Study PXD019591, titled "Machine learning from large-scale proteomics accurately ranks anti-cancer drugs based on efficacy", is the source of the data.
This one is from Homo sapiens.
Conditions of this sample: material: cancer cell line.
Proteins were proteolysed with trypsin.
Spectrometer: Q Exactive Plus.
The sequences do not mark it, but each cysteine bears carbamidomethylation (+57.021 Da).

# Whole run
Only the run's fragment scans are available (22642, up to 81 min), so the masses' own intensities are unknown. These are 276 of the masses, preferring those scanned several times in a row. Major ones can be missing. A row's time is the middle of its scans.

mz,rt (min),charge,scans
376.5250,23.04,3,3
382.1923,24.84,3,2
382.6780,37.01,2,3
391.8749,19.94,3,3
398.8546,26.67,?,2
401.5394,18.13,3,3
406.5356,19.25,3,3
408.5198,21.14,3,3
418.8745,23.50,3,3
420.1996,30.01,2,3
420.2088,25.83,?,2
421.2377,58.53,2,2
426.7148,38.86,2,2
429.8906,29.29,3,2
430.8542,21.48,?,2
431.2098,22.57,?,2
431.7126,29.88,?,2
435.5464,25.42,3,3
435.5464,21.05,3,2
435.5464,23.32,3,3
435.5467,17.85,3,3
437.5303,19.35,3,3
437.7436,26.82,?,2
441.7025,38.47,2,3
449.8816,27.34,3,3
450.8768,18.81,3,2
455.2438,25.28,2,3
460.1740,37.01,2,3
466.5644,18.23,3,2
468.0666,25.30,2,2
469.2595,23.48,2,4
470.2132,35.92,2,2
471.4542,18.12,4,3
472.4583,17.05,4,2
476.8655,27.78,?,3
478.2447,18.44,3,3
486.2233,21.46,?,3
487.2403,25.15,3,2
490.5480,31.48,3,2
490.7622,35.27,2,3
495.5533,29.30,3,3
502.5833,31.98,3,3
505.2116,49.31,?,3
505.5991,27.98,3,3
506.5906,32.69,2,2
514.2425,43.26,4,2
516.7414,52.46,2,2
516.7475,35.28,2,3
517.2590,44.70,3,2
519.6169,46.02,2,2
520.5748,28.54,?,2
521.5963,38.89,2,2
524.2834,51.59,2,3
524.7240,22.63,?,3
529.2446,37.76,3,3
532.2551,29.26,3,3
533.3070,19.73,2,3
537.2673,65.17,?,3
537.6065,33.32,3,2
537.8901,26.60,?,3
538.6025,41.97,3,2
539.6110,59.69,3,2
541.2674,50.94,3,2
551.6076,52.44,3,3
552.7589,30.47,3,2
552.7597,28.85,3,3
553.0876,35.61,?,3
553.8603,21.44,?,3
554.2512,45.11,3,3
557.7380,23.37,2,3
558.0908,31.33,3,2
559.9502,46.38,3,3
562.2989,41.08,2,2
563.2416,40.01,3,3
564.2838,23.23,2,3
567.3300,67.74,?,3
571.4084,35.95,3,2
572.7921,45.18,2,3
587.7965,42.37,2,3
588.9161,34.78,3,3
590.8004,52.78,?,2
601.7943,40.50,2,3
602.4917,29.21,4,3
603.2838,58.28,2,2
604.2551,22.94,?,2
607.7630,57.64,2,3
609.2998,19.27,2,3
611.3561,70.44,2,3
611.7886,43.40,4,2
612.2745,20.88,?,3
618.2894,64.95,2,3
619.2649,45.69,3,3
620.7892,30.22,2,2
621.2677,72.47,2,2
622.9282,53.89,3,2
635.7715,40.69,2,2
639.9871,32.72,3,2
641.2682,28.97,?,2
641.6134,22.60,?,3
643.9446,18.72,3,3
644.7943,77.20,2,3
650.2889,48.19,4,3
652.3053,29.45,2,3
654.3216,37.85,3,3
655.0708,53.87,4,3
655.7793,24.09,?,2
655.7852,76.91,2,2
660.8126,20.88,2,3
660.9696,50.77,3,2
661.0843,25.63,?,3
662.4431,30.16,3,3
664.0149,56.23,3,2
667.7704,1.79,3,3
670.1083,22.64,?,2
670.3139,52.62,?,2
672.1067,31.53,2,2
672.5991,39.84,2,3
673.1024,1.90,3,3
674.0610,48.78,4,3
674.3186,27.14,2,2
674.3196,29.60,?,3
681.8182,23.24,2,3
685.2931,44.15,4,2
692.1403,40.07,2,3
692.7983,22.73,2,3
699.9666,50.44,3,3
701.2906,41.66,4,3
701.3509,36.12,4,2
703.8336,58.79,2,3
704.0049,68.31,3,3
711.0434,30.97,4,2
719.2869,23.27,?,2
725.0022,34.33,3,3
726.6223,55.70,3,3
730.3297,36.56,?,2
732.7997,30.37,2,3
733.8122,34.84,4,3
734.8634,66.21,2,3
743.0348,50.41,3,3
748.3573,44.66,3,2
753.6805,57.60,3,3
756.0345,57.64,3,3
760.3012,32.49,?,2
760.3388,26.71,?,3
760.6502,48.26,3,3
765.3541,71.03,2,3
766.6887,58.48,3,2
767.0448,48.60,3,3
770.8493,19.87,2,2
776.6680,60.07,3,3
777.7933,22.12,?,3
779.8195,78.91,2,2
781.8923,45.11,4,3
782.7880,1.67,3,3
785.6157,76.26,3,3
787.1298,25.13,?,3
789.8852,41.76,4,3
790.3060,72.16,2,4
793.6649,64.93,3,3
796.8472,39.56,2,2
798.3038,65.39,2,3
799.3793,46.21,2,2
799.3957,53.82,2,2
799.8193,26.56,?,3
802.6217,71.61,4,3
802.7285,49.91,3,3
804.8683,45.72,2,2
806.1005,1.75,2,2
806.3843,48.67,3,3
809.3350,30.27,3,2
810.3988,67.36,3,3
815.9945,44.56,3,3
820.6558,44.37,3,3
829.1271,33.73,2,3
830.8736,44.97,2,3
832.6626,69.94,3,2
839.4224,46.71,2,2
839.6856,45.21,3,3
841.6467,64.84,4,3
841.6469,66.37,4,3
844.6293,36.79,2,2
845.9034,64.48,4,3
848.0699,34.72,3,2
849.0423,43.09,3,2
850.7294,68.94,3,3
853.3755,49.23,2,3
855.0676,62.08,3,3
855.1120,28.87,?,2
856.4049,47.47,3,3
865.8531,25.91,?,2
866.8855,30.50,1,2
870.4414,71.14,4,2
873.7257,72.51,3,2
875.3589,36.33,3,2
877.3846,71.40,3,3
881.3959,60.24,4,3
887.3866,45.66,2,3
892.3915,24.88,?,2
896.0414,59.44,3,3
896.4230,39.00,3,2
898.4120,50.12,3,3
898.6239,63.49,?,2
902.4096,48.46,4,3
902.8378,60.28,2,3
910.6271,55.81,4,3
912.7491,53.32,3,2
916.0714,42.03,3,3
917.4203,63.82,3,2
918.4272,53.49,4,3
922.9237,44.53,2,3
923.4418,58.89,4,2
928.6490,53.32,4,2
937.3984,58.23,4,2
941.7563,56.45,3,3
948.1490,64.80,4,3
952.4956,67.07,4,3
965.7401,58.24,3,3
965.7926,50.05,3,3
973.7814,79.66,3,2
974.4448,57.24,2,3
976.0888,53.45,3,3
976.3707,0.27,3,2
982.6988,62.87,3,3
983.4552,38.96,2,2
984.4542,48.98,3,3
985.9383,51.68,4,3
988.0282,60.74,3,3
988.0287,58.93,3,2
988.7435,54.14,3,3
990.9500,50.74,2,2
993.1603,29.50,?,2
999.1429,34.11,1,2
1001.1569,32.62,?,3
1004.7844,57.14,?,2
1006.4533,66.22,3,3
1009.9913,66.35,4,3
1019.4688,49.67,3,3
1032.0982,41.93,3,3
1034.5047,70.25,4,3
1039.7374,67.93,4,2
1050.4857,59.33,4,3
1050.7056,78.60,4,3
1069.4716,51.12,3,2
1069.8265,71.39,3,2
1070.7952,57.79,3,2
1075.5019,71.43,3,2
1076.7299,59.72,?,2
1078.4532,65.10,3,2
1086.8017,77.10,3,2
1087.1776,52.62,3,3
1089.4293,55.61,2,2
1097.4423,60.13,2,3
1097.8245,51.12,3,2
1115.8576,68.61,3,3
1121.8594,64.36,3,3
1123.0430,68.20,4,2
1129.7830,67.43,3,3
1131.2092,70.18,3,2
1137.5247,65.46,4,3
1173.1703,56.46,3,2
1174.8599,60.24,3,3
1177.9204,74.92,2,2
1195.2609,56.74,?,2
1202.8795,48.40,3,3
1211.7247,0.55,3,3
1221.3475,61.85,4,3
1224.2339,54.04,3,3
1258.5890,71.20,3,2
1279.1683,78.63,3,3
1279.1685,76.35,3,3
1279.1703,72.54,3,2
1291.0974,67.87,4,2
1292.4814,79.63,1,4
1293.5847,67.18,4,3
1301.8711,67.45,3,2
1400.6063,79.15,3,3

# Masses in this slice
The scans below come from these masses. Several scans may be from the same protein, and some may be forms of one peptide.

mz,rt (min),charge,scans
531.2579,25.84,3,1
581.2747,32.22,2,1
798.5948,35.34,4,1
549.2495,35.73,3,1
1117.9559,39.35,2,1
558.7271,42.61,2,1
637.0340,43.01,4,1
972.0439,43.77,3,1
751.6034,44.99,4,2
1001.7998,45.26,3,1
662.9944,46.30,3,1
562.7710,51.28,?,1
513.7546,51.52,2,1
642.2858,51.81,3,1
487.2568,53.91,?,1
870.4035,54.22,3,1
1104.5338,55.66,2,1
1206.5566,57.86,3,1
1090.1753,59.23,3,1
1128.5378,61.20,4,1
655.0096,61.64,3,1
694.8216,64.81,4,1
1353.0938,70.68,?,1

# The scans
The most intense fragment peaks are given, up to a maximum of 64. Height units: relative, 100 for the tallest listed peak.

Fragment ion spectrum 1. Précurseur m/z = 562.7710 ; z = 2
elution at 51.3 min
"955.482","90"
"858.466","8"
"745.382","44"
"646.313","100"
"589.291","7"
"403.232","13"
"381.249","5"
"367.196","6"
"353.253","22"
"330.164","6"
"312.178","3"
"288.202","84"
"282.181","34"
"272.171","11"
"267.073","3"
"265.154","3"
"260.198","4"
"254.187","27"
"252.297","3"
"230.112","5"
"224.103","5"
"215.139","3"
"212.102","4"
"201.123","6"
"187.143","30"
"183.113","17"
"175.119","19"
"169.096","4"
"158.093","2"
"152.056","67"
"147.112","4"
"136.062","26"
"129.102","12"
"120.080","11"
Candidates:
* VS[+79.9663]LVGADDLR | very high, 99%
Identified fragments:
y1 +R: 175.119
y2 +L: 288.202
y3 +D: 403.232
y5 +AD: 589.291
y6 +G: 646.313
y7 +V: 745.382
y8 +L: 858.466
b2 +VS[+79.9663]: 267.073
y1-17: 158.093
b2-98: 169.096
b3-98: 282.181
b4-98: 381.249

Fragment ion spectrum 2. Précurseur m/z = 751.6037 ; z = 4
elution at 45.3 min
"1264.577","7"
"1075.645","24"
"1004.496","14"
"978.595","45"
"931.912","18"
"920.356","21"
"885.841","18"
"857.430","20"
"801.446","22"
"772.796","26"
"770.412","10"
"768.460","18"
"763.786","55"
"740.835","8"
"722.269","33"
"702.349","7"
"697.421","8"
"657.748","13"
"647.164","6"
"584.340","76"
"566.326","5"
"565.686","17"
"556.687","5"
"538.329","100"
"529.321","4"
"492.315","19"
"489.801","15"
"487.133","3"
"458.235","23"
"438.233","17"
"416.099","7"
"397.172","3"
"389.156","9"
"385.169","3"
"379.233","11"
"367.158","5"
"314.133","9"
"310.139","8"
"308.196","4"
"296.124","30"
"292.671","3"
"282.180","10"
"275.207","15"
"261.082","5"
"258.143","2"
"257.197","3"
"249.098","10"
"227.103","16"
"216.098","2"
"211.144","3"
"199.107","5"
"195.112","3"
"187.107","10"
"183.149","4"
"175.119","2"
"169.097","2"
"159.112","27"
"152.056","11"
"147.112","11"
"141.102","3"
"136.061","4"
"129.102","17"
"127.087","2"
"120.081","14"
Candidates:
* [-17.0265]-QHS[+79.9663]ACASTSHIAETPESAPPIALPPDKK | very high, 98%
Identified fragments:
y1 +K: 147.112
y2 +K: 275.207
y5 +PPD: 584.340
y5^2: 292.671
y6 +L: 697.421
y7 +A: 768.460
y9 +PI: 978.595
y9^2: 489.801
y10 +P: 1075.645
y10^2: 538.329
b2 +[-17.0265]-QH: 249.098
b3 +S[+79.9663]: 416.099
b4 +A: 487.133
b5 +C: 647.164
b10^2: 565.686
b12^2 +IA: 657.748
b13^2 +E: 722.269
b14^2 +T: 772.796
b16^2 +PE: 885.841
y1-18: 129.102
y2-18: 257.197
y3-17^2: 187.107
y5-18: 566.326
y10-18^2: 529.321
b4-98: 389.156
b10-18^2: 556.687
b14-18^2: 763.786
b17-18^2: 920.356
internal-AP-28: 141.102
internal-AP: 169.097
internal-PI-28: 183.149
internal-PP: 195.112
internal-TP: 199.107
internal-PI: 211.144
internal-PE: 227.103
internal-PIA: 282.180
internal-PES-18: 296.124
internal-PPI: 308.196
internal-PPD: 310.139
internal-PES: 314.133
internal-APPI: 379.233
internal-PESA: 385.169
internal-PPDK: 438.233
internal-PPIAL: 492.315

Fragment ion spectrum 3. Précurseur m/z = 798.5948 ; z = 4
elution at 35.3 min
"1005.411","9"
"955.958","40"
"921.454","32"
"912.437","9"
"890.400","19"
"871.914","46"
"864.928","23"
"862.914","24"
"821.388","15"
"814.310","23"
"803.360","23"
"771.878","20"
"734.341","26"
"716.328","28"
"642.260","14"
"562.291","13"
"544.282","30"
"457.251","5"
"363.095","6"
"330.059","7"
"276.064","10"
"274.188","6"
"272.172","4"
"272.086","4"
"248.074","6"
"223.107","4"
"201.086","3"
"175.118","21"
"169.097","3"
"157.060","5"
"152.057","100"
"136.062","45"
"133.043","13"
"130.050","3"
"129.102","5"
Candidates:
* [+42.0106]-ASPPHQQLLHHHSTEVSCDSSGDSNS[+79.9663]VR | moderate, 80%
* [+42.0106]-ASPPHQQLLHHHSTEVSCDSSGDS[+79.9663]NSVR | very low, 10%
Identified fragments under the best match:
y1 +R: 175.118
y2 +V: 274.188
y5 +SNS[+79.9663]: 642.260
y7 +GD: 814.310
b2 +[+42.0106]-AS: 201.086
b15^2: 871.914
b16^2 +V: 921.454
y4-98: 457.251
y5-98: 544.282
y7-98: 716.328
y8-98: 803.360
y9-98: 890.400
b15-18^2: 862.914
b17-18^2: 955.958
internal-CD: 276.064
internal-SCD: 363.095
Imm-C(cam): 133.043

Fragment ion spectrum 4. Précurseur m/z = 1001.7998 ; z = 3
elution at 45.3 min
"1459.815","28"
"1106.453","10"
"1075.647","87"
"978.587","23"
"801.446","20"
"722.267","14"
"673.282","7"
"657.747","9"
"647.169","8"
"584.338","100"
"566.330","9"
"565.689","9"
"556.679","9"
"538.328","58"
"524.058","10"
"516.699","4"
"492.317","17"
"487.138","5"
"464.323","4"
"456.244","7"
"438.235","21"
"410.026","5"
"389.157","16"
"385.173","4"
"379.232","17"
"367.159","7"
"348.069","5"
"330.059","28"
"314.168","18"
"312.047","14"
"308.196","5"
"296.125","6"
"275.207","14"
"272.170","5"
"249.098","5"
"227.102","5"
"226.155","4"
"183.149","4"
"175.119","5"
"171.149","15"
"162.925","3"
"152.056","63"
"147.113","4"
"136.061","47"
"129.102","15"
Same neutral mass as scan 2, in a different charge state and at about the same time. Shared peaks include scan 2's b12^2, b13^2, y1, y2, y5, y9, y10 and y10^2.
Candidates:
* [-17.0265]-QHS[+79.9663]ACASTSHIAETPESAPPIALPPDKK | low, 60%
* [-17.0265]-QHSACASTS[+79.9663]HIAETPESAPPIALPPDKK | very low, 10%
* [-17.0265]-QHSACAS[+79.9663]TSHIAETPESAPPIALPPDKK | very low, 10%
* [-17.0265]-QHSACAST[+79.9663]SHIAETPESAPPIALPPDKK | very low, 5%
Identified fragments under the best match:
y1 +K: 147.113
y2 +K: 275.207
y5 +PPD: 584.338
y9: 978.587
y10 +P: 1075.647
y10^2: 538.328
y14: 1459.815
b2 +[-17.0265]-QH: 249.098
b4 +S[+79.9663]A: 487.138
b5 +C: 647.169
b10^2: 565.689
b12^2 +IA: 657.747
b13^2 +E: 722.267
y1-18: 129.102
y5-18: 566.330
b4-98: 389.157
b10-98^2: 516.699
b10-18^2: 556.679
b13-98^2: 673.282
internal-PE: 227.102
internal-PPI: 308.196
internal-IAE: 314.168
internal-APPI: 379.232
internal-PESA: 385.173
internal-PPDK: 438.235
internal-PPIAL: 492.317

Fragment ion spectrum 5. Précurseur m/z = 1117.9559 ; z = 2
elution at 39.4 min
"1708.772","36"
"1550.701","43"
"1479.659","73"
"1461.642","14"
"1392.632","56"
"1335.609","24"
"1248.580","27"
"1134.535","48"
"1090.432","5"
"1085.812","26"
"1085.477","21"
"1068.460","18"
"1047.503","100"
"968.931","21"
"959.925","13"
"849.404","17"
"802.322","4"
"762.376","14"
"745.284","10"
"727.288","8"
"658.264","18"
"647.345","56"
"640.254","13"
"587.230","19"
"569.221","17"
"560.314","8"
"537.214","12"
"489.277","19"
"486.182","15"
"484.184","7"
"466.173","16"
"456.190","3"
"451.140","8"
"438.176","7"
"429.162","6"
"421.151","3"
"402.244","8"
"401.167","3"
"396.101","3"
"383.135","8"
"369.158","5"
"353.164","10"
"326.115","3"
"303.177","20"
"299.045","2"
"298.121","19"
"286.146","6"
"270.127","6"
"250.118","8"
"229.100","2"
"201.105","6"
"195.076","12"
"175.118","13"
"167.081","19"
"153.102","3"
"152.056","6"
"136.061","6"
Candidates:
* MS[+79.9663]PMGTASGSNSPTSDSASVQR | very high, 99%
Identified fragments:
y1 +R: 175.118
y2 +Q: 303.177
y3 +V: 402.244
y4 +S: 489.277
y5 +A: 560.314
y6 +S: 647.345
y7 +D: 762.376
y8 +S: 849.404
y10 +PT: 1047.503
y11 +S: 1134.535
y12 +N: 1248.580
y13 +S: 1335.609
y14 +G: 1392.632
y15 +S: 1479.659
y16 +A: 1550.701
y18 +GT: 1708.772
y20^2 +PM: 968.931
b2 +MS[+79.9663]: 299.045
b3 +P: 396.101
y15-18: 1461.642
y20-18^2: 959.925
b3-98: 298.121
b4-98: 429.162
b5-98: 486.182
b6-98: 587.230
b7-98: 658.264
b9-98: 802.322
b12-98: 1090.432
internal-PM-28: 201.105
internal-PM: 229.100
internal-PTSD: 401.167

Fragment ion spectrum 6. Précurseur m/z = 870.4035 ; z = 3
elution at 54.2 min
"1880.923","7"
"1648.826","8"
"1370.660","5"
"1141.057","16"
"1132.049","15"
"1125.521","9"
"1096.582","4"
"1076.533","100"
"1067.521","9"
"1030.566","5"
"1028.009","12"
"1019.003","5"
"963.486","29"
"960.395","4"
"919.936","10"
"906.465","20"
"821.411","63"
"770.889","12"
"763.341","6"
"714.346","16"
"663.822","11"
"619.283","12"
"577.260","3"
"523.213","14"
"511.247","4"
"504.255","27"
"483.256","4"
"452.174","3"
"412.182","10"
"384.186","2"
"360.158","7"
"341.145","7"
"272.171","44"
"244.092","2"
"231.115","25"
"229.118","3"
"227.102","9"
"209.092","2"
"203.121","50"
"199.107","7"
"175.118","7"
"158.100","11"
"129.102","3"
Candidates:
* MVEPENAVTITPLRPEDDYS[+79.9663]PR | very high, 99%
Identified fragments:
y1 +R: 175.118
y2 +P: 272.171
y12^2: 763.341
y15^2 +VTI: 919.936
y19^2: 1125.521
b2 +MV: 231.115
b3 +E: 360.158
y4-98: 504.255
y5-98: 619.283
y8-98: 960.395
y11-98^2: 663.822
y12-98^2: 714.346
y13-98^2: 770.889
y14-98^2: 821.411
y16-98^2: 906.465
y17-98^2: 963.486
y18-98^2: 1028.009
y19-98^2: 1076.533
y20-98^2: 1141.057
a2: 203.121
internal-TP: 199.107
internal-EP-18: 209.092
internal-EP: 227.102
internal-VE: 229.118
internal-EN: 244.092
internal-PEN: 341.145
internal-PENA: 412.182
internal-PENAV: 511.247

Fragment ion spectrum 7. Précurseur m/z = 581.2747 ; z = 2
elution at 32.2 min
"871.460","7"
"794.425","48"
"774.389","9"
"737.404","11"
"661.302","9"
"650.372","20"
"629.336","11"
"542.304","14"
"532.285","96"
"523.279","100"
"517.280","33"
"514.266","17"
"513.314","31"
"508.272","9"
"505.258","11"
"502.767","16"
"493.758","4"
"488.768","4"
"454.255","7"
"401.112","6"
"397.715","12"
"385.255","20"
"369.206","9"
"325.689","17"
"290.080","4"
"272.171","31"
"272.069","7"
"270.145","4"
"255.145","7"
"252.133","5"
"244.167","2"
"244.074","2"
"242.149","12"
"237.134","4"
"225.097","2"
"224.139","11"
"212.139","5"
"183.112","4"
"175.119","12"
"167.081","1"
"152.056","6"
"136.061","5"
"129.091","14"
Candidates:
* SS[+79.9663]LGSHQLPR | high, 85%
* S[+79.9663]SLGSHQLPR | very low, 10%
Identified fragments under the best match:
y1 +R: 175.119
y2 +P: 272.171
y3 +L: 385.255
y4 +Q: 513.314
y5 +H: 650.372
y5^2: 325.689
y6 +S: 737.404
y6^2: 369.206
y7 +G: 794.425
y7^2: 397.715
y8^2 +L: 454.255
y2-17: 255.145
y9-98^2: 488.768
b3-98: 270.145
prec-98^2: 532.285
internal-SH: 225.097
internal-QL: 242.149

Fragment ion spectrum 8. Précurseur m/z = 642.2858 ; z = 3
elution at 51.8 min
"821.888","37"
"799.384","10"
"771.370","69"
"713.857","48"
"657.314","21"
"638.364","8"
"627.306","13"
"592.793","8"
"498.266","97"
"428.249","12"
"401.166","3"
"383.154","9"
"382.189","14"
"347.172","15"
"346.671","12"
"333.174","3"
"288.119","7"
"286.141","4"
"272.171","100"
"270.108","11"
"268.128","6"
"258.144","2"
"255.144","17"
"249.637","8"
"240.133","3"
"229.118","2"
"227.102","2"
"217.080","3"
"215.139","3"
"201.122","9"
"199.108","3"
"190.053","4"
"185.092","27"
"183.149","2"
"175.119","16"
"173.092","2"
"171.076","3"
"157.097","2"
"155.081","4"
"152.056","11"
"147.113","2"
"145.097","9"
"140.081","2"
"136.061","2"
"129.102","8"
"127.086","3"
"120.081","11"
Candidates:
* [+42.0106]-AATDLERFS[+79.9663]NAEPEPR | very high, 99%
Identified fragments:
y1 +R: 175.119
y2 +P: 272.171
y4 +PE: 498.266
y4^2: 249.637
y5 +E: 627.306
b2 +[+42.0106]-AA: 185.092
b3 +T: 286.141
b4 +D: 401.166
y2-17: 255.144
y10-98^2: 592.793
y11-98^2: 657.314
y12-98^2: 713.857
y13-98^2: 771.370
y14-98^2: 821.888
b3-18: 268.128
b4-18: 383.154
a2: 157.097
a3: 258.144
internal-AT-28: 145.097
internal-AT-18: 155.081
internal-AT: 173.092
internal-EP-28: 199.108
internal-DL-28: 201.122
internal-TD: 217.080
internal-EP: 227.102
internal-DL: 229.118
internal-ATD-18: 270.108
internal-ATD: 288.119
Imm-F: 120.081

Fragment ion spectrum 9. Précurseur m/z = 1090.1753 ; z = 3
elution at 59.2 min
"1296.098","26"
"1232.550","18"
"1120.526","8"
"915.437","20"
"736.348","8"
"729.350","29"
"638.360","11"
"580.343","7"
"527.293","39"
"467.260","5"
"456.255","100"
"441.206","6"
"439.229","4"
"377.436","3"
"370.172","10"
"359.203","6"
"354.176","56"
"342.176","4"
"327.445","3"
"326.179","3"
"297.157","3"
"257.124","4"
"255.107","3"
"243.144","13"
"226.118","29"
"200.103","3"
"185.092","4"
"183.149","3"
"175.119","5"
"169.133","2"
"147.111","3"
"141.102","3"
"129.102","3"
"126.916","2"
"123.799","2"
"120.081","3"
Candidates:
* LLPQQPPPSLEDAGQQGS[+79.9663]LSETWSDAPPSR | moderate, 70%
* LLPQQPPPS[+79.9663]LEDAGQQGSLSETWSDAPPSR | very low, 15%
* something unlisted | very low, 15%
Identified fragments under the best match:
y1 +R: 175.119
y3 +PS: 359.203
y4 +P: 456.255
y5 +A: 527.293
y7 +SD: 729.350
y8 +W: 915.437
y11 +SET: 1232.550
b5: 580.343
y3-17: 342.176
y4-17: 439.229
y14-98^2: 736.348
y25-98^2: 1296.098
internal-PS: 185.092
internal-PQ: 226.118
internal-QQ: 257.124
internal-PQQ: 354.176
internal-LPQQ: 467.260

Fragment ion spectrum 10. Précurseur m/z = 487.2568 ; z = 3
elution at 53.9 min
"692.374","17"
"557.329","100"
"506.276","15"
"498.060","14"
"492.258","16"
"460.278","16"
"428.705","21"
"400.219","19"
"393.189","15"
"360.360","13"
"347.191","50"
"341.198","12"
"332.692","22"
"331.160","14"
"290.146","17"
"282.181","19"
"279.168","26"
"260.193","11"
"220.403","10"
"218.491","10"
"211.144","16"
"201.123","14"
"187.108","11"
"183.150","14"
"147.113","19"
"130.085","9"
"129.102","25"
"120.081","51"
Candidates:
* SLT[+79.9663]AHSLLPLAEK | low, 45%
* SLTAHS[+79.9663]LLPLAEK | low, 45%
* S[+79.9663]LTAHSLLPLAEK | very low, 10%
Identified fragments under the best match:
y1 +K: 147.113
y3 +AE: 347.191
y4 +L: 460.278
y5 +P: 557.329
y5^2: 279.168
b2 +SL: 201.123
y1-18: 129.102
y1-17: 130.085
b5-98: 492.258
b6-98^2: 290.146
b7-98: 692.374
internal-LP-28: 183.150
internal-LP: 211.144
internal-PLA: 282.181

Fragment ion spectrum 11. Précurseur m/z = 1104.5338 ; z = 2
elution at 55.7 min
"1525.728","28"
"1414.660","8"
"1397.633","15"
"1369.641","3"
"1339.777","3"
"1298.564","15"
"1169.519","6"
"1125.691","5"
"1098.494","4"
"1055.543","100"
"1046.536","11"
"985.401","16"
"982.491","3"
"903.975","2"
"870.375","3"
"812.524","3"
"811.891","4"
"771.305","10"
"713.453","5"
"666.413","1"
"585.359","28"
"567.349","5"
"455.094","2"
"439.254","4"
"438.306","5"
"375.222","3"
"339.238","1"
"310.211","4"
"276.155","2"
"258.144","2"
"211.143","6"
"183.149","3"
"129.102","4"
Candidates:
* [+42.0106]-S[+79.9663]REMQDVDLAEVKPLVEK | very high, 99%
Identified fragments:
y2 +EK: 276.155
y3 +V: 375.222
y5 +PL: 585.359
y6 +K: 713.453
y7 +V: 812.524
y10 +LAE: 1125.691
y12 +VD: 1339.777
y1-18: 129.102
y2-18: 258.144
y5-18: 567.349
b6-98: 771.305
b7-98: 870.375
b8-98: 985.401
b9-98: 1098.494
b10-98: 1169.519
b11-98: 1298.564
b12-98: 1397.633
b13-98: 1525.728
b14-98^2: 811.891
b17-98^2: 982.491
prec-98^2: 1055.543
internal-PL-28: 183.149
internal-PL: 211.143
internal-PLV: 310.211
internal-KPL: 339.238
internal-VKPL: 438.306
internal-PLVE: 439.254

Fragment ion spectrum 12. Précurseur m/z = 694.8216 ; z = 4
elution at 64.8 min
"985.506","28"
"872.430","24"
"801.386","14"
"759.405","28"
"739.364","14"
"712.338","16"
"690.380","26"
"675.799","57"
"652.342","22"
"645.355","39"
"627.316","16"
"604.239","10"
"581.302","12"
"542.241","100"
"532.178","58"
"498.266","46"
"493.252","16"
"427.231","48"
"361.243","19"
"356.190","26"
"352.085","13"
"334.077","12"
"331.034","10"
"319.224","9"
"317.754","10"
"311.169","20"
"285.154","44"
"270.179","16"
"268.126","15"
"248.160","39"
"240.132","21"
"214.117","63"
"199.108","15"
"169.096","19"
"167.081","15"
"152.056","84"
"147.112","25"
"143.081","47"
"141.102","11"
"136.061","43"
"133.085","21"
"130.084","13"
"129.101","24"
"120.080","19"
Candidates:
* AAAAAAAATMALAAPSS[+79.9663]PTPES[+79.9663]PTM[+15.9949]LTK selected as M+1 | very low, 25%
* AAAAAAAATMALAAPSSPT[+79.9663]PES[+79.9663]PTM[+15.9949]LTK selected as M+1 | very low, 15%
* AAAAAAAATMALAAPS[+79.9663]S[+79.9663]PTPESPTM[+15.9949]LTK selected as M+1 | very low, 15%
* AAAAAAAATMALAAPSS[+79.9663]PT[+79.9663]PESPTM[+15.9949]LTK selected as M+1 | very low, 10%
* something unlisted | very low, 35%
Identified fragments under the best match:
y1 +K: 147.112
y2 +T: 248.160
y3 +L: 361.243
b2 +AA: 143.081
b3 +A: 214.117
b4 +A: 285.154
b5 +A: 356.190
b6 +A: 427.231
b7 +A: 498.266
b10 +ATM: 801.386
b11 +A: 872.430
b12 +L: 985.506
y1-18: 129.101
y1-17: 130.084
b9-18: 652.342
internal-AAP: 240.132

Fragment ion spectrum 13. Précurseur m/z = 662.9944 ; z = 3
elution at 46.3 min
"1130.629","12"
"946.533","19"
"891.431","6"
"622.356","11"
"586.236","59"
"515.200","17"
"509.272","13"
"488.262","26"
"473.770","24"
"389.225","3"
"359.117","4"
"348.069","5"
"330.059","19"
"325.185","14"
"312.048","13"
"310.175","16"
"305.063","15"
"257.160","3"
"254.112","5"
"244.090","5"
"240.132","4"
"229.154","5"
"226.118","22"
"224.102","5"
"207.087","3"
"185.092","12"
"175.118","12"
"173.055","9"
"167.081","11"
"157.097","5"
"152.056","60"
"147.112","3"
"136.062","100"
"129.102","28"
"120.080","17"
Candidates:
* HS[+79.9663]PIAPSSPSPQVLAQKY | high, 90%
Identified fragments:
y2 +KY: 310.175
y4 +AQ: 509.272
y5 +L: 622.356
y8 +PQV: 946.533
y8^2: 473.770
b2 +HS[+79.9663]: 305.063
b4 +PI: 515.200
b5 +A: 586.236
b2-98: 207.087
b5-98: 488.262
internal-PQV: 325.185

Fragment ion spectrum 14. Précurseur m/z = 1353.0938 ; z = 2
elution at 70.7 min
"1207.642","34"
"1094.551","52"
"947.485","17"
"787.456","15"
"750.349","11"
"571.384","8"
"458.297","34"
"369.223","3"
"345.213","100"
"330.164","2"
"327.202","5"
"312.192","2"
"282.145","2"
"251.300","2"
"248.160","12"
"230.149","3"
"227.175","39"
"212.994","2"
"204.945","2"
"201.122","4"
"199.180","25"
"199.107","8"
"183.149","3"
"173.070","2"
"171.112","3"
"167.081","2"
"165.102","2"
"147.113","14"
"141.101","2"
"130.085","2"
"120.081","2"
Candidates:
* IIVTDS[+79.9663]DDDDDDVIFCSEILPTK | low, 55%
* IIVT[+79.9663]DSDDDDDDVIFCSEILPTK | very low, 30%
Identified fragments under the best match:
y1 +K: 147.113
y2 +T: 248.160
y3 +P: 345.213
y4 +L: 458.297
y5 +I: 571.384
y7 +SE: 787.456
y8 +C: 947.485
y9 +F: 1094.551
y10 +I: 1207.642
b2 +II: 227.175
y1-17: 130.085
y2-18: 230.149
y3-18: 327.202
a2: 199.180
internal-PT-28: 171.112
internal-PT: 199.107
internal-VT: 201.122
internal-LPT: 312.192
internal-SEI: 330.164
Imm-F: 120.081

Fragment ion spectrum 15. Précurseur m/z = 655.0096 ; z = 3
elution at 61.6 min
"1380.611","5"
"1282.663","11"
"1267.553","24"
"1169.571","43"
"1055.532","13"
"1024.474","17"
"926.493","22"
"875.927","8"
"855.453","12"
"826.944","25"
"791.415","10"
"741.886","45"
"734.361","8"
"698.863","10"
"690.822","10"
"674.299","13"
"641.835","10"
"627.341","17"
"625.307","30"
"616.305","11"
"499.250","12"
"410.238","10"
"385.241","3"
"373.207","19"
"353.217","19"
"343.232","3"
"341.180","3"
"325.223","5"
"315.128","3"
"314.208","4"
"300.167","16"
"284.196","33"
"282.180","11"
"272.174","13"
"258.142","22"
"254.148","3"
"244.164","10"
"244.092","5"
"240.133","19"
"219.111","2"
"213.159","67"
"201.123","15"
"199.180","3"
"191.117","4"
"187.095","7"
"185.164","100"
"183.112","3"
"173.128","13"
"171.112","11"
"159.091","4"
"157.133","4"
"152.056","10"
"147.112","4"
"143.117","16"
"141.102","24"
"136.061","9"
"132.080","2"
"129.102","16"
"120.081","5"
Candidates:
* VLAVSLINEALDKGS[+79.9663]PEK | very high, 99%
Identified fragments:
y1 +K: 147.112
y3 +PE: 373.207
y9: 1024.474
y11 +NE: 1267.553
y12^2 +I: 690.822
y16^2: 875.927
b2 +VL: 213.159
b3 +A: 284.196
y1-18: 129.102
y2-18: 258.142
y5-98: 499.250
y6-98: 627.341
y8-98: 855.453
y9-98: 926.493
y10-98: 1055.532
y11-98: 1169.571
y12-98: 1282.663
y12-98^2: 641.835
y14-98^2: 741.886
y16-98^2: 826.944
a2: 185.164
internal-AV-28: 143.117
internal-AV: 171.112
internal-SL-28: 173.128
internal-SL-18: 183.112
internal-SL: 201.123
internal-NE: 244.092
internal-SLI: 314.208
internal-NEA: 315.128

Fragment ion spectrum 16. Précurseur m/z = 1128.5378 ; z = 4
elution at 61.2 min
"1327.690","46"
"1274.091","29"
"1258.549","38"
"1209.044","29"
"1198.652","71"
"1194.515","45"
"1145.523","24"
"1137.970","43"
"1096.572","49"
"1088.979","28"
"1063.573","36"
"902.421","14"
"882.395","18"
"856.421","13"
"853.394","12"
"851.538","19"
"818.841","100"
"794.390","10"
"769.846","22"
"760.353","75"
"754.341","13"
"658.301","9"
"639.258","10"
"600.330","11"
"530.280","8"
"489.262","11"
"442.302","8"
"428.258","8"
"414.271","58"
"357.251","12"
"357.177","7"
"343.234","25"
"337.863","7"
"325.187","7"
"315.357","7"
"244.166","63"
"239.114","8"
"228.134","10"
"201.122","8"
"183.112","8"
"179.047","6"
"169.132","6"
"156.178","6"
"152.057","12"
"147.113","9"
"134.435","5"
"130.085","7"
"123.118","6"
Candidates:
* RTQSS[+79.9663]GQDGRPQEEPPAEEDLQQITVQVEPACSVEIVVPK | very low, 35%
* RTQS[+79.9663]SGQDGRPQEEPPAEEDLQQITVQVEPACSVEIVVPK | very low, 35%
* RT[+79.9663]QSSGQDGRPQEEPPAEEDLQQITVQVEPACSVEIVVPK | very low, 15%
Identified fragments under the best match:
y1 +K: 147.113
y2 +P: 244.166
y3 +V: 343.234
y4 +V: 442.302
y11: 1198.652
y12 +E: 1327.690
b14^2: 818.841
b20^2: 1137.970
b21^2 +L: 1194.515
b22^2 +Q: 1258.549
y1-17: 130.085
b14-98^2: 769.846
b17-98^2: 902.421
b20-98^2: 1088.979
b21-98^2: 1145.523
internal-TV-18: 183.112
internal-TV: 201.122
internal-VQ: 228.134
internal-DLQ: 357.177
internal-PPAEED: 639.258

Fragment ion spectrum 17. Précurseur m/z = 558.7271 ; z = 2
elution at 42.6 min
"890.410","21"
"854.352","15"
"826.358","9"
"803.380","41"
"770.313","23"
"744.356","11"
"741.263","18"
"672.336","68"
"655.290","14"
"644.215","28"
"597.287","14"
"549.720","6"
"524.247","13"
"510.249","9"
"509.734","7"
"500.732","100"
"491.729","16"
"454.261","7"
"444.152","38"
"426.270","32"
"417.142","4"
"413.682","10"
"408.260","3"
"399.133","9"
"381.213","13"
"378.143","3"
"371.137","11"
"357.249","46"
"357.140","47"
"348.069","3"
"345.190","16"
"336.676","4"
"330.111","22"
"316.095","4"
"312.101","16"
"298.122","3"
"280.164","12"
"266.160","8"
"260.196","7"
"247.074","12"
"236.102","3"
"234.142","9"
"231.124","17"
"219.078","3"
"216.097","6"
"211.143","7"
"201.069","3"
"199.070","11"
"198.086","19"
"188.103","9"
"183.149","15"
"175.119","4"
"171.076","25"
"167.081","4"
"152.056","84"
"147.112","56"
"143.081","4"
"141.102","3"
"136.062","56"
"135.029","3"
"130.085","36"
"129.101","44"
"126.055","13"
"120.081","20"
Candidates:
* QSMDMS[+79.9663]PIK | very high, 99%
Identified fragments:
y1 +K: 147.112
y2 +I: 260.196
y3 +P: 357.249
y4 +S[+79.9663]: 524.247
y5 +M: 655.290
y6 +D: 770.313
b2 +QS: 216.097
y1-18: 129.101
y1-17: 130.085
y4-98: 426.270
y6-98: 672.336
y6-98^2: 336.676
y7-98: 803.380
y8-98: 890.410
b2-18: 198.086
b2-17: 199.070
b3-17: 330.111
b4-18: 444.152
a2: 188.103
prec-98^2: 509.734
prec-18^2: 549.720
internal-S[+79.9663]PI: 378.143

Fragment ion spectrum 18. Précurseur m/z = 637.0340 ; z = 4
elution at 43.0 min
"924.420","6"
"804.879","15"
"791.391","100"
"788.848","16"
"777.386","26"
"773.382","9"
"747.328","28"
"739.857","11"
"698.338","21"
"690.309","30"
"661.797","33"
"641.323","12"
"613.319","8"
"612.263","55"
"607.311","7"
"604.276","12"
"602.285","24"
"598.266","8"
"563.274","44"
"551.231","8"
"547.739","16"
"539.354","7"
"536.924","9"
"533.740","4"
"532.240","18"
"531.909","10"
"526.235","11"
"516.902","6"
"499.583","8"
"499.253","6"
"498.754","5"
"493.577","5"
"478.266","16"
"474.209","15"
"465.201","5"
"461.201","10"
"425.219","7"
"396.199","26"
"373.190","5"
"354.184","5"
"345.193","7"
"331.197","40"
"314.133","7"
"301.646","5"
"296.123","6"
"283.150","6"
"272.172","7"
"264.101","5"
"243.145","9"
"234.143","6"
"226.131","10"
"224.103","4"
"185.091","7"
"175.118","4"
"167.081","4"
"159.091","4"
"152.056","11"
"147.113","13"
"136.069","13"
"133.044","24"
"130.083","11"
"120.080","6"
Candidates:
* RGS[+79.9663]AVATSHFEVGNTCPSEFPSK | high, 95%
Identified fragments:
y1 +K: 147.113
y2 +S: 234.143
y3 +P: 331.197
y4 +F: 478.266
y5 +E: 607.311
y7 +PS: 791.391
y7^2: 396.199
b5: 551.231
b9^2: 474.209
b10^2 +F: 547.739
b11^2 +E: 612.263
b12^2 +V: 661.797
b13^2 +G: 690.309
b14^2 +N: 747.328
b15^3 +T: 532.240
y7-18: 773.382
b3-98: 283.150
b4-98: 354.184
b9-98^2: 425.219
b9-18^2: 465.201
b10-98^2: 498.754
b11-98^2: 563.274
b13-98^2: 641.323
b14-98^2: 698.338
b15-18^2: 788.848
internal-PS-18: 167.081
internal-PS: 185.091
internal-PSE-18: 296.123
internal-PSE: 314.133
internal-PSEF: 461.201
Imm-F: 120.080
Imm-C(cam): 133.044
b10-98^2 M+1: 499.253

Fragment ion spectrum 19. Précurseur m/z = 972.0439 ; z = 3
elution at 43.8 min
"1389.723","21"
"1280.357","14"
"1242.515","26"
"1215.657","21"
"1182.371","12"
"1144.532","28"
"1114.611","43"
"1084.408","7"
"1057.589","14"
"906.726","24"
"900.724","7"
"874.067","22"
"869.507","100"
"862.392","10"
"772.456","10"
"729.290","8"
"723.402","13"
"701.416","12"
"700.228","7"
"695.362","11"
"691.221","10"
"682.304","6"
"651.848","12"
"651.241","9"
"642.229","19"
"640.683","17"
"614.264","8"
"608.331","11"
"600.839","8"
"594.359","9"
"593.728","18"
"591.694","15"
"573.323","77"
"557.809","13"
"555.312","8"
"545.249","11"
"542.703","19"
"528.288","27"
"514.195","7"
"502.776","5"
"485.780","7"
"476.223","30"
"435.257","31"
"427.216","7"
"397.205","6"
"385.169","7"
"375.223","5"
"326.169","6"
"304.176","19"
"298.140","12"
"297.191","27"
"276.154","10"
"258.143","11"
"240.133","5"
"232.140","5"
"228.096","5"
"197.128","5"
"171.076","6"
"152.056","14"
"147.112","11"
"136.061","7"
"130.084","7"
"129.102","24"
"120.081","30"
Candidates:
* RFGDS[+79.9663]S[+79.9663]DS[+79.9663]DNGFSSTGSTPAKPTVEK | high, 95%
Identified fragments:
y1 +K: 147.112
y2 +E: 276.154
y3 +V: 375.223
y5 +PT: 573.323
y6 +K: 701.416
y7 +A: 772.456
y8 +P: 869.507
y8^2: 435.257
y9^2 +T: 485.780
y10 +S: 1057.589
y11 +G: 1114.611
y11^2: 557.809
y12 +T: 1215.657
y12^2: 608.331
y13^2 +S: 651.848
y14 +S: 1389.723
y14^2: 695.362
b2 +RF: 304.176
b4 +GD: 476.223
y1-18: 129.102
y1-17: 130.084
y2-18: 258.143
y5-18: 555.312
b5-98: 545.249
b11-98: 1280.357
b11-98^2: 640.683
internal-PAK: 297.191
internal-PTVE: 427.216
internal-PAKPTV: 594.359
Imm-F: 120.081

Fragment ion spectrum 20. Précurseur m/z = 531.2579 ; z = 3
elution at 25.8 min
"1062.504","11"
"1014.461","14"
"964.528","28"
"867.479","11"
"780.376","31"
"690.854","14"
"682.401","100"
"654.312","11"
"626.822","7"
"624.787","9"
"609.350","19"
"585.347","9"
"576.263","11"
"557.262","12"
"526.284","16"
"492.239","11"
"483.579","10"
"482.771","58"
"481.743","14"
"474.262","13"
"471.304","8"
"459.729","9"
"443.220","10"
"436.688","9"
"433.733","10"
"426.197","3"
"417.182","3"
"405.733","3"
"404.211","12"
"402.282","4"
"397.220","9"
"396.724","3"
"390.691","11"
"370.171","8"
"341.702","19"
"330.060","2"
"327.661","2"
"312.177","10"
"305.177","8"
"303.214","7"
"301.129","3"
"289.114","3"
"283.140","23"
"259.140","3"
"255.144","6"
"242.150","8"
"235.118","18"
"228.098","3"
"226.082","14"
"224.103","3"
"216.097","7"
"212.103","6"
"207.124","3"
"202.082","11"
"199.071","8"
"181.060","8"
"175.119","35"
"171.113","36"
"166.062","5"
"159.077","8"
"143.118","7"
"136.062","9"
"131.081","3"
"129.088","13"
Candidates:
* LGASNSPGQPNS[+79.9663]VKR | very high, 99%
Identified fragments:
y1 +R: 175.119
y2 +K: 303.214
y3 +V: 402.282
y6 +PNS[+79.9663]: 780.376
y6^2: 390.691
y9 +PGQ: 1062.504
b2 +LG: 171.113
b3 +A: 242.150
b5 +SN: 443.220
y4-98: 471.304
y5-98: 585.347
y6-98: 682.401
y6-98^2: 341.702
y7-98^2: 405.733
y8-98: 867.479
y9-98: 964.528
y9-98^2: 482.771
y10-98^2: 526.284
y12-98^2: 626.822
y14-98^2: 690.854
b5-17: 426.197
a2: 143.118
internal-AS-28: 131.081
internal-AS: 159.077
internal-SN: 202.082
internal-PN: 212.103
internal-GAS: 216.097
internal-PGQ: 283.140
internal-SNS: 289.114
internal-SPGQ: 370.171

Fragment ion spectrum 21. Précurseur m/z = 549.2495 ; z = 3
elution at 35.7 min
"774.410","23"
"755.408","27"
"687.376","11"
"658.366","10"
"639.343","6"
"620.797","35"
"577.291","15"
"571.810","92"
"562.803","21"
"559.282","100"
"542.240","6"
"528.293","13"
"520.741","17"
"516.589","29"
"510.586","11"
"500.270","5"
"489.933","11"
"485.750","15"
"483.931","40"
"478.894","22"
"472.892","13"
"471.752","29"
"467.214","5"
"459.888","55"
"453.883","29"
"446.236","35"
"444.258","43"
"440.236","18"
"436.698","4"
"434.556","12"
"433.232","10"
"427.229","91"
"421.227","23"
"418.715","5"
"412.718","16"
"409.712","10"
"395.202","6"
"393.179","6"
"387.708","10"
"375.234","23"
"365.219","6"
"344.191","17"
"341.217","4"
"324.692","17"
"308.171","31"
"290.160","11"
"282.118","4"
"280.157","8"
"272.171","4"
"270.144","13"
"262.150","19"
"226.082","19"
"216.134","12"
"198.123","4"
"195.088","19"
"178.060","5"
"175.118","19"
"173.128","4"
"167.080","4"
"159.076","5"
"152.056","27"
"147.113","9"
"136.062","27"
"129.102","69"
Candidates:
* LGHSLS[+79.9663]VSKDS[+79.9663]ISR | very high, 98%
Identified fragments:
y1 +R: 175.118
y2 +S: 262.150
y3 +I: 375.234
y6^2 +KDS[+79.9663]: 393.179
y7^2 +S: 436.698
b3 +LGH: 308.171
b4 +S: 395.202
y4-98: 444.258
y5-98: 559.282
y6-98: 687.376
y6-98^2: 344.191
y7-98: 774.410
y7-98^2: 387.708
y9-98^2: 520.741
y11-98^2: 620.797
b3-18: 290.160
prec-98^3: 516.589
internal-GHS: 282.118

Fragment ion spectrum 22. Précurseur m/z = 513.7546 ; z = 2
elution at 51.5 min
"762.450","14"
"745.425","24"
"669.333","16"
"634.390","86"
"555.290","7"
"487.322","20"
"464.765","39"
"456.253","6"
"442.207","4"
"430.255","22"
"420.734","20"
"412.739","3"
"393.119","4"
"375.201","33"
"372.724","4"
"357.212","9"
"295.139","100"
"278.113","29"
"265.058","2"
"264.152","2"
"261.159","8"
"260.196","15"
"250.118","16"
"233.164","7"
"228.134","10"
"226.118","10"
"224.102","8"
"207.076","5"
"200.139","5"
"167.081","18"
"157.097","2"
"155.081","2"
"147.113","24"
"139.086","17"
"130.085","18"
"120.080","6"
Candidates:
* S[+79.9663]PQFINLK | very high, 99%
Identified fragments:
y1 +K: 147.113
y2 +L: 260.196
y4 +IN: 487.322
y5 +F: 634.390
y6 +Q: 762.450
y7^2 +P: 430.255
b2 +S[+79.9663]P: 265.058
b3 +Q: 393.119
y1-17: 130.085
y3-17: 357.212
y6-17: 745.425
b2-98: 167.081
b3-98: 295.139
b4-98: 442.207
b5-98: 555.290
b6-98: 669.333
prec-98^2: 464.765
internal-IN-28: 200.139
internal-PQ: 226.118
internal-IN: 228.134
internal-FI-28: 233.164
internal-FI: 261.159
internal-FIN: 375.201
Imm-F: 120.080

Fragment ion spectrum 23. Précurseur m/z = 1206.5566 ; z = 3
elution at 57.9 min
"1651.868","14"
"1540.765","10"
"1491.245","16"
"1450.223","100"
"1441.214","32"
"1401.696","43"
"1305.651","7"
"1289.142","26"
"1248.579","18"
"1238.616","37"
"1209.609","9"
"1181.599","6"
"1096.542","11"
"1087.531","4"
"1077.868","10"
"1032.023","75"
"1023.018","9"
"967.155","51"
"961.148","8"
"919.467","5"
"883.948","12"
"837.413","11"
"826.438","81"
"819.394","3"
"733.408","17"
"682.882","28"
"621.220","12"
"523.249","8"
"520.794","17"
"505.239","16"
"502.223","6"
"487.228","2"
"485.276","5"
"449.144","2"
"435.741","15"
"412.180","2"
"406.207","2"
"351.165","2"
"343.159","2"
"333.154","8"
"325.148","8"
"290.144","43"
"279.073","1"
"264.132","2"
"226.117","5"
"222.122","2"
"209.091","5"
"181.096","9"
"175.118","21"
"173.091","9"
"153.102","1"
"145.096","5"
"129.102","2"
Candidates:
* TAS[+79.9663]TPTPPQT[+79.9663]GGGLEPQAN[+0.9840]GETPQVAVIVRPDDR | high, 90%
Identified fragments:
y1 +R: 175.118
y2 +D: 290.144
y4 +PD: 502.223
y7^2 +IVR: 435.741
y8^2 +V: 485.276
y9^2 +A: 520.794
y12^2 +PQV: 682.882
y13^2 +T: 733.408
y15 +GE: 1651.868
y15^2: 826.438
y16^2 +N[+0.9840]: 883.948
y17^2 +A: 919.467
y19^2 +PQ: 1032.023
y20^2 +E: 1096.542
y22^2 +GL: 1181.599
y24^2 +GG: 1238.616
b2 +TA: 173.091
y19-18^2: 1023.018
y20-18^2: 1087.531
y28-98^2: 1441.214
b4-98: 343.159
b6-18: 621.220
a2: 145.096
internal-PQ: 226.117
internal-PQAN[+0.9840]: 412.180

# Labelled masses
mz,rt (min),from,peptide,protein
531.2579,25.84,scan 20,LGASNSPGQPNS[+79.9663]VKR,RBM25
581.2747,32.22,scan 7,SS[+79.9663]LGSHQLPR (site uncertain),BAG3
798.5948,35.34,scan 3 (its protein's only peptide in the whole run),[+42.0106]-ASPPHQQLLHHHSTEVSCDSSGDSNS[+79.9663]VR (site uncertain),ADCY9 (rests on one peptide)
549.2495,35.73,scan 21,LGHSLS[+79.9663]VSKDS[+79.9663]ISR,JCAD
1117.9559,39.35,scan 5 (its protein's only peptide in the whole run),MS[+79.9663]PMGTASGSNSPTSDSASVQR,ZFAND5 (rests on one peptide)
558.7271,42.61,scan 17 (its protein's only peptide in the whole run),QSMDMS[+79.9663]PIK,DHX8 (rests on one peptide)
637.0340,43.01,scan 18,RGS[+79.9663]AVATSHFEVGNTCPSEFPSK,PHF3
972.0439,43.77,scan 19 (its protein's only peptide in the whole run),RFGDS[+79.9663]S[+79.9663]DS[+79.9663]DNGFSSTGSTPAKPTVEK,DCP2 (rests on one peptide)
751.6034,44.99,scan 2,[-17.0265]-QHS[+79.9663]ACASTSHIAETPESAPPIALPPDKK,PHF3
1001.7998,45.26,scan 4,[-17.0265]-QHS[+79.9663]ACASTSHIAETPESAPPIALPPDKK (site uncertain),PHF3
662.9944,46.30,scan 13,HS[+79.9663]PIAPSSPSPQVLAQKY,INCENP
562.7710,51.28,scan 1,VS[+79.9663]LVGADDLR,SCRIB
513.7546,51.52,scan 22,S[+79.9663]PQFINLK,PHF3
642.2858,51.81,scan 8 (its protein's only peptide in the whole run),[+42.0106]-AATDLERFS[+79.9663]NAEPEPR,SEPTIN8 (rests on one peptide)
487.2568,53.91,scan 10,SLT[+79.9663]AHSLLPLAEK (site uncertain),IQGAP3
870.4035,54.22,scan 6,MVEPENAVTITPLRPEDDYS[+79.9663]PR,SCRIB
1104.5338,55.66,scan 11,[+42.0106]-S[+79.9663]REMQDVDLAEVKPLVEK,NDRG1
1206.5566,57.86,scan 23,TAS[+79.9663]TPTPPQT[+79.9663]GGGLEPQAN[+0.9840]GETPQVAVIVRPDDR,EIF4G1
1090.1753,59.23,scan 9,LLPQQPPPSLEDAGQQGS[+79.9663]LSETWSDAPPSR (site uncertain),SCRIB
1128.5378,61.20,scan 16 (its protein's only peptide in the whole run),RTQSS[+79.9663]GQDGRPQEEPPAEEDLQQITVQVEPACSVEIVVPK (site uncertain),PIP5K1C (rests on one peptide)
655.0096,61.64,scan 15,VLAVSLINEALDKGS[+79.9663]PEK,IQGAP3
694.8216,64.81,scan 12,AAAAAAAATMALAAPSS[+79.9663]PTPES[+79.9663]PTM[+15.9949]LTK selected as M+1 (only a guess),"INCENP, if the peptide is right"
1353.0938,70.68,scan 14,IIVTDS[+79.9663]DDDDDDVIFCSEILPTK (site uncertain),ZBTB33

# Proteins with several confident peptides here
- Scans 1, 6 and 9: 3 peptides of Protein scribble homolog (SCRIB, Q14160). These scans cover residues 415-444, 816-837 and 1377-1386 of its 1655 residues.
- Scans 2, 4, 18 and 22: 3 peptides of PHD finger protein 3 (PHF3, Q92576). These scans cover residues 1354-1381, 1642-1649 and 1756-1778 of its 2039 residues.
- Scans 10 and 15: 2 peptides of Ras GTPase-activating-like protein IQGAP3 (IQGAP3, Q86VI3). These scans cover residues 525-542 and 1424-1436 of its 1631 residues.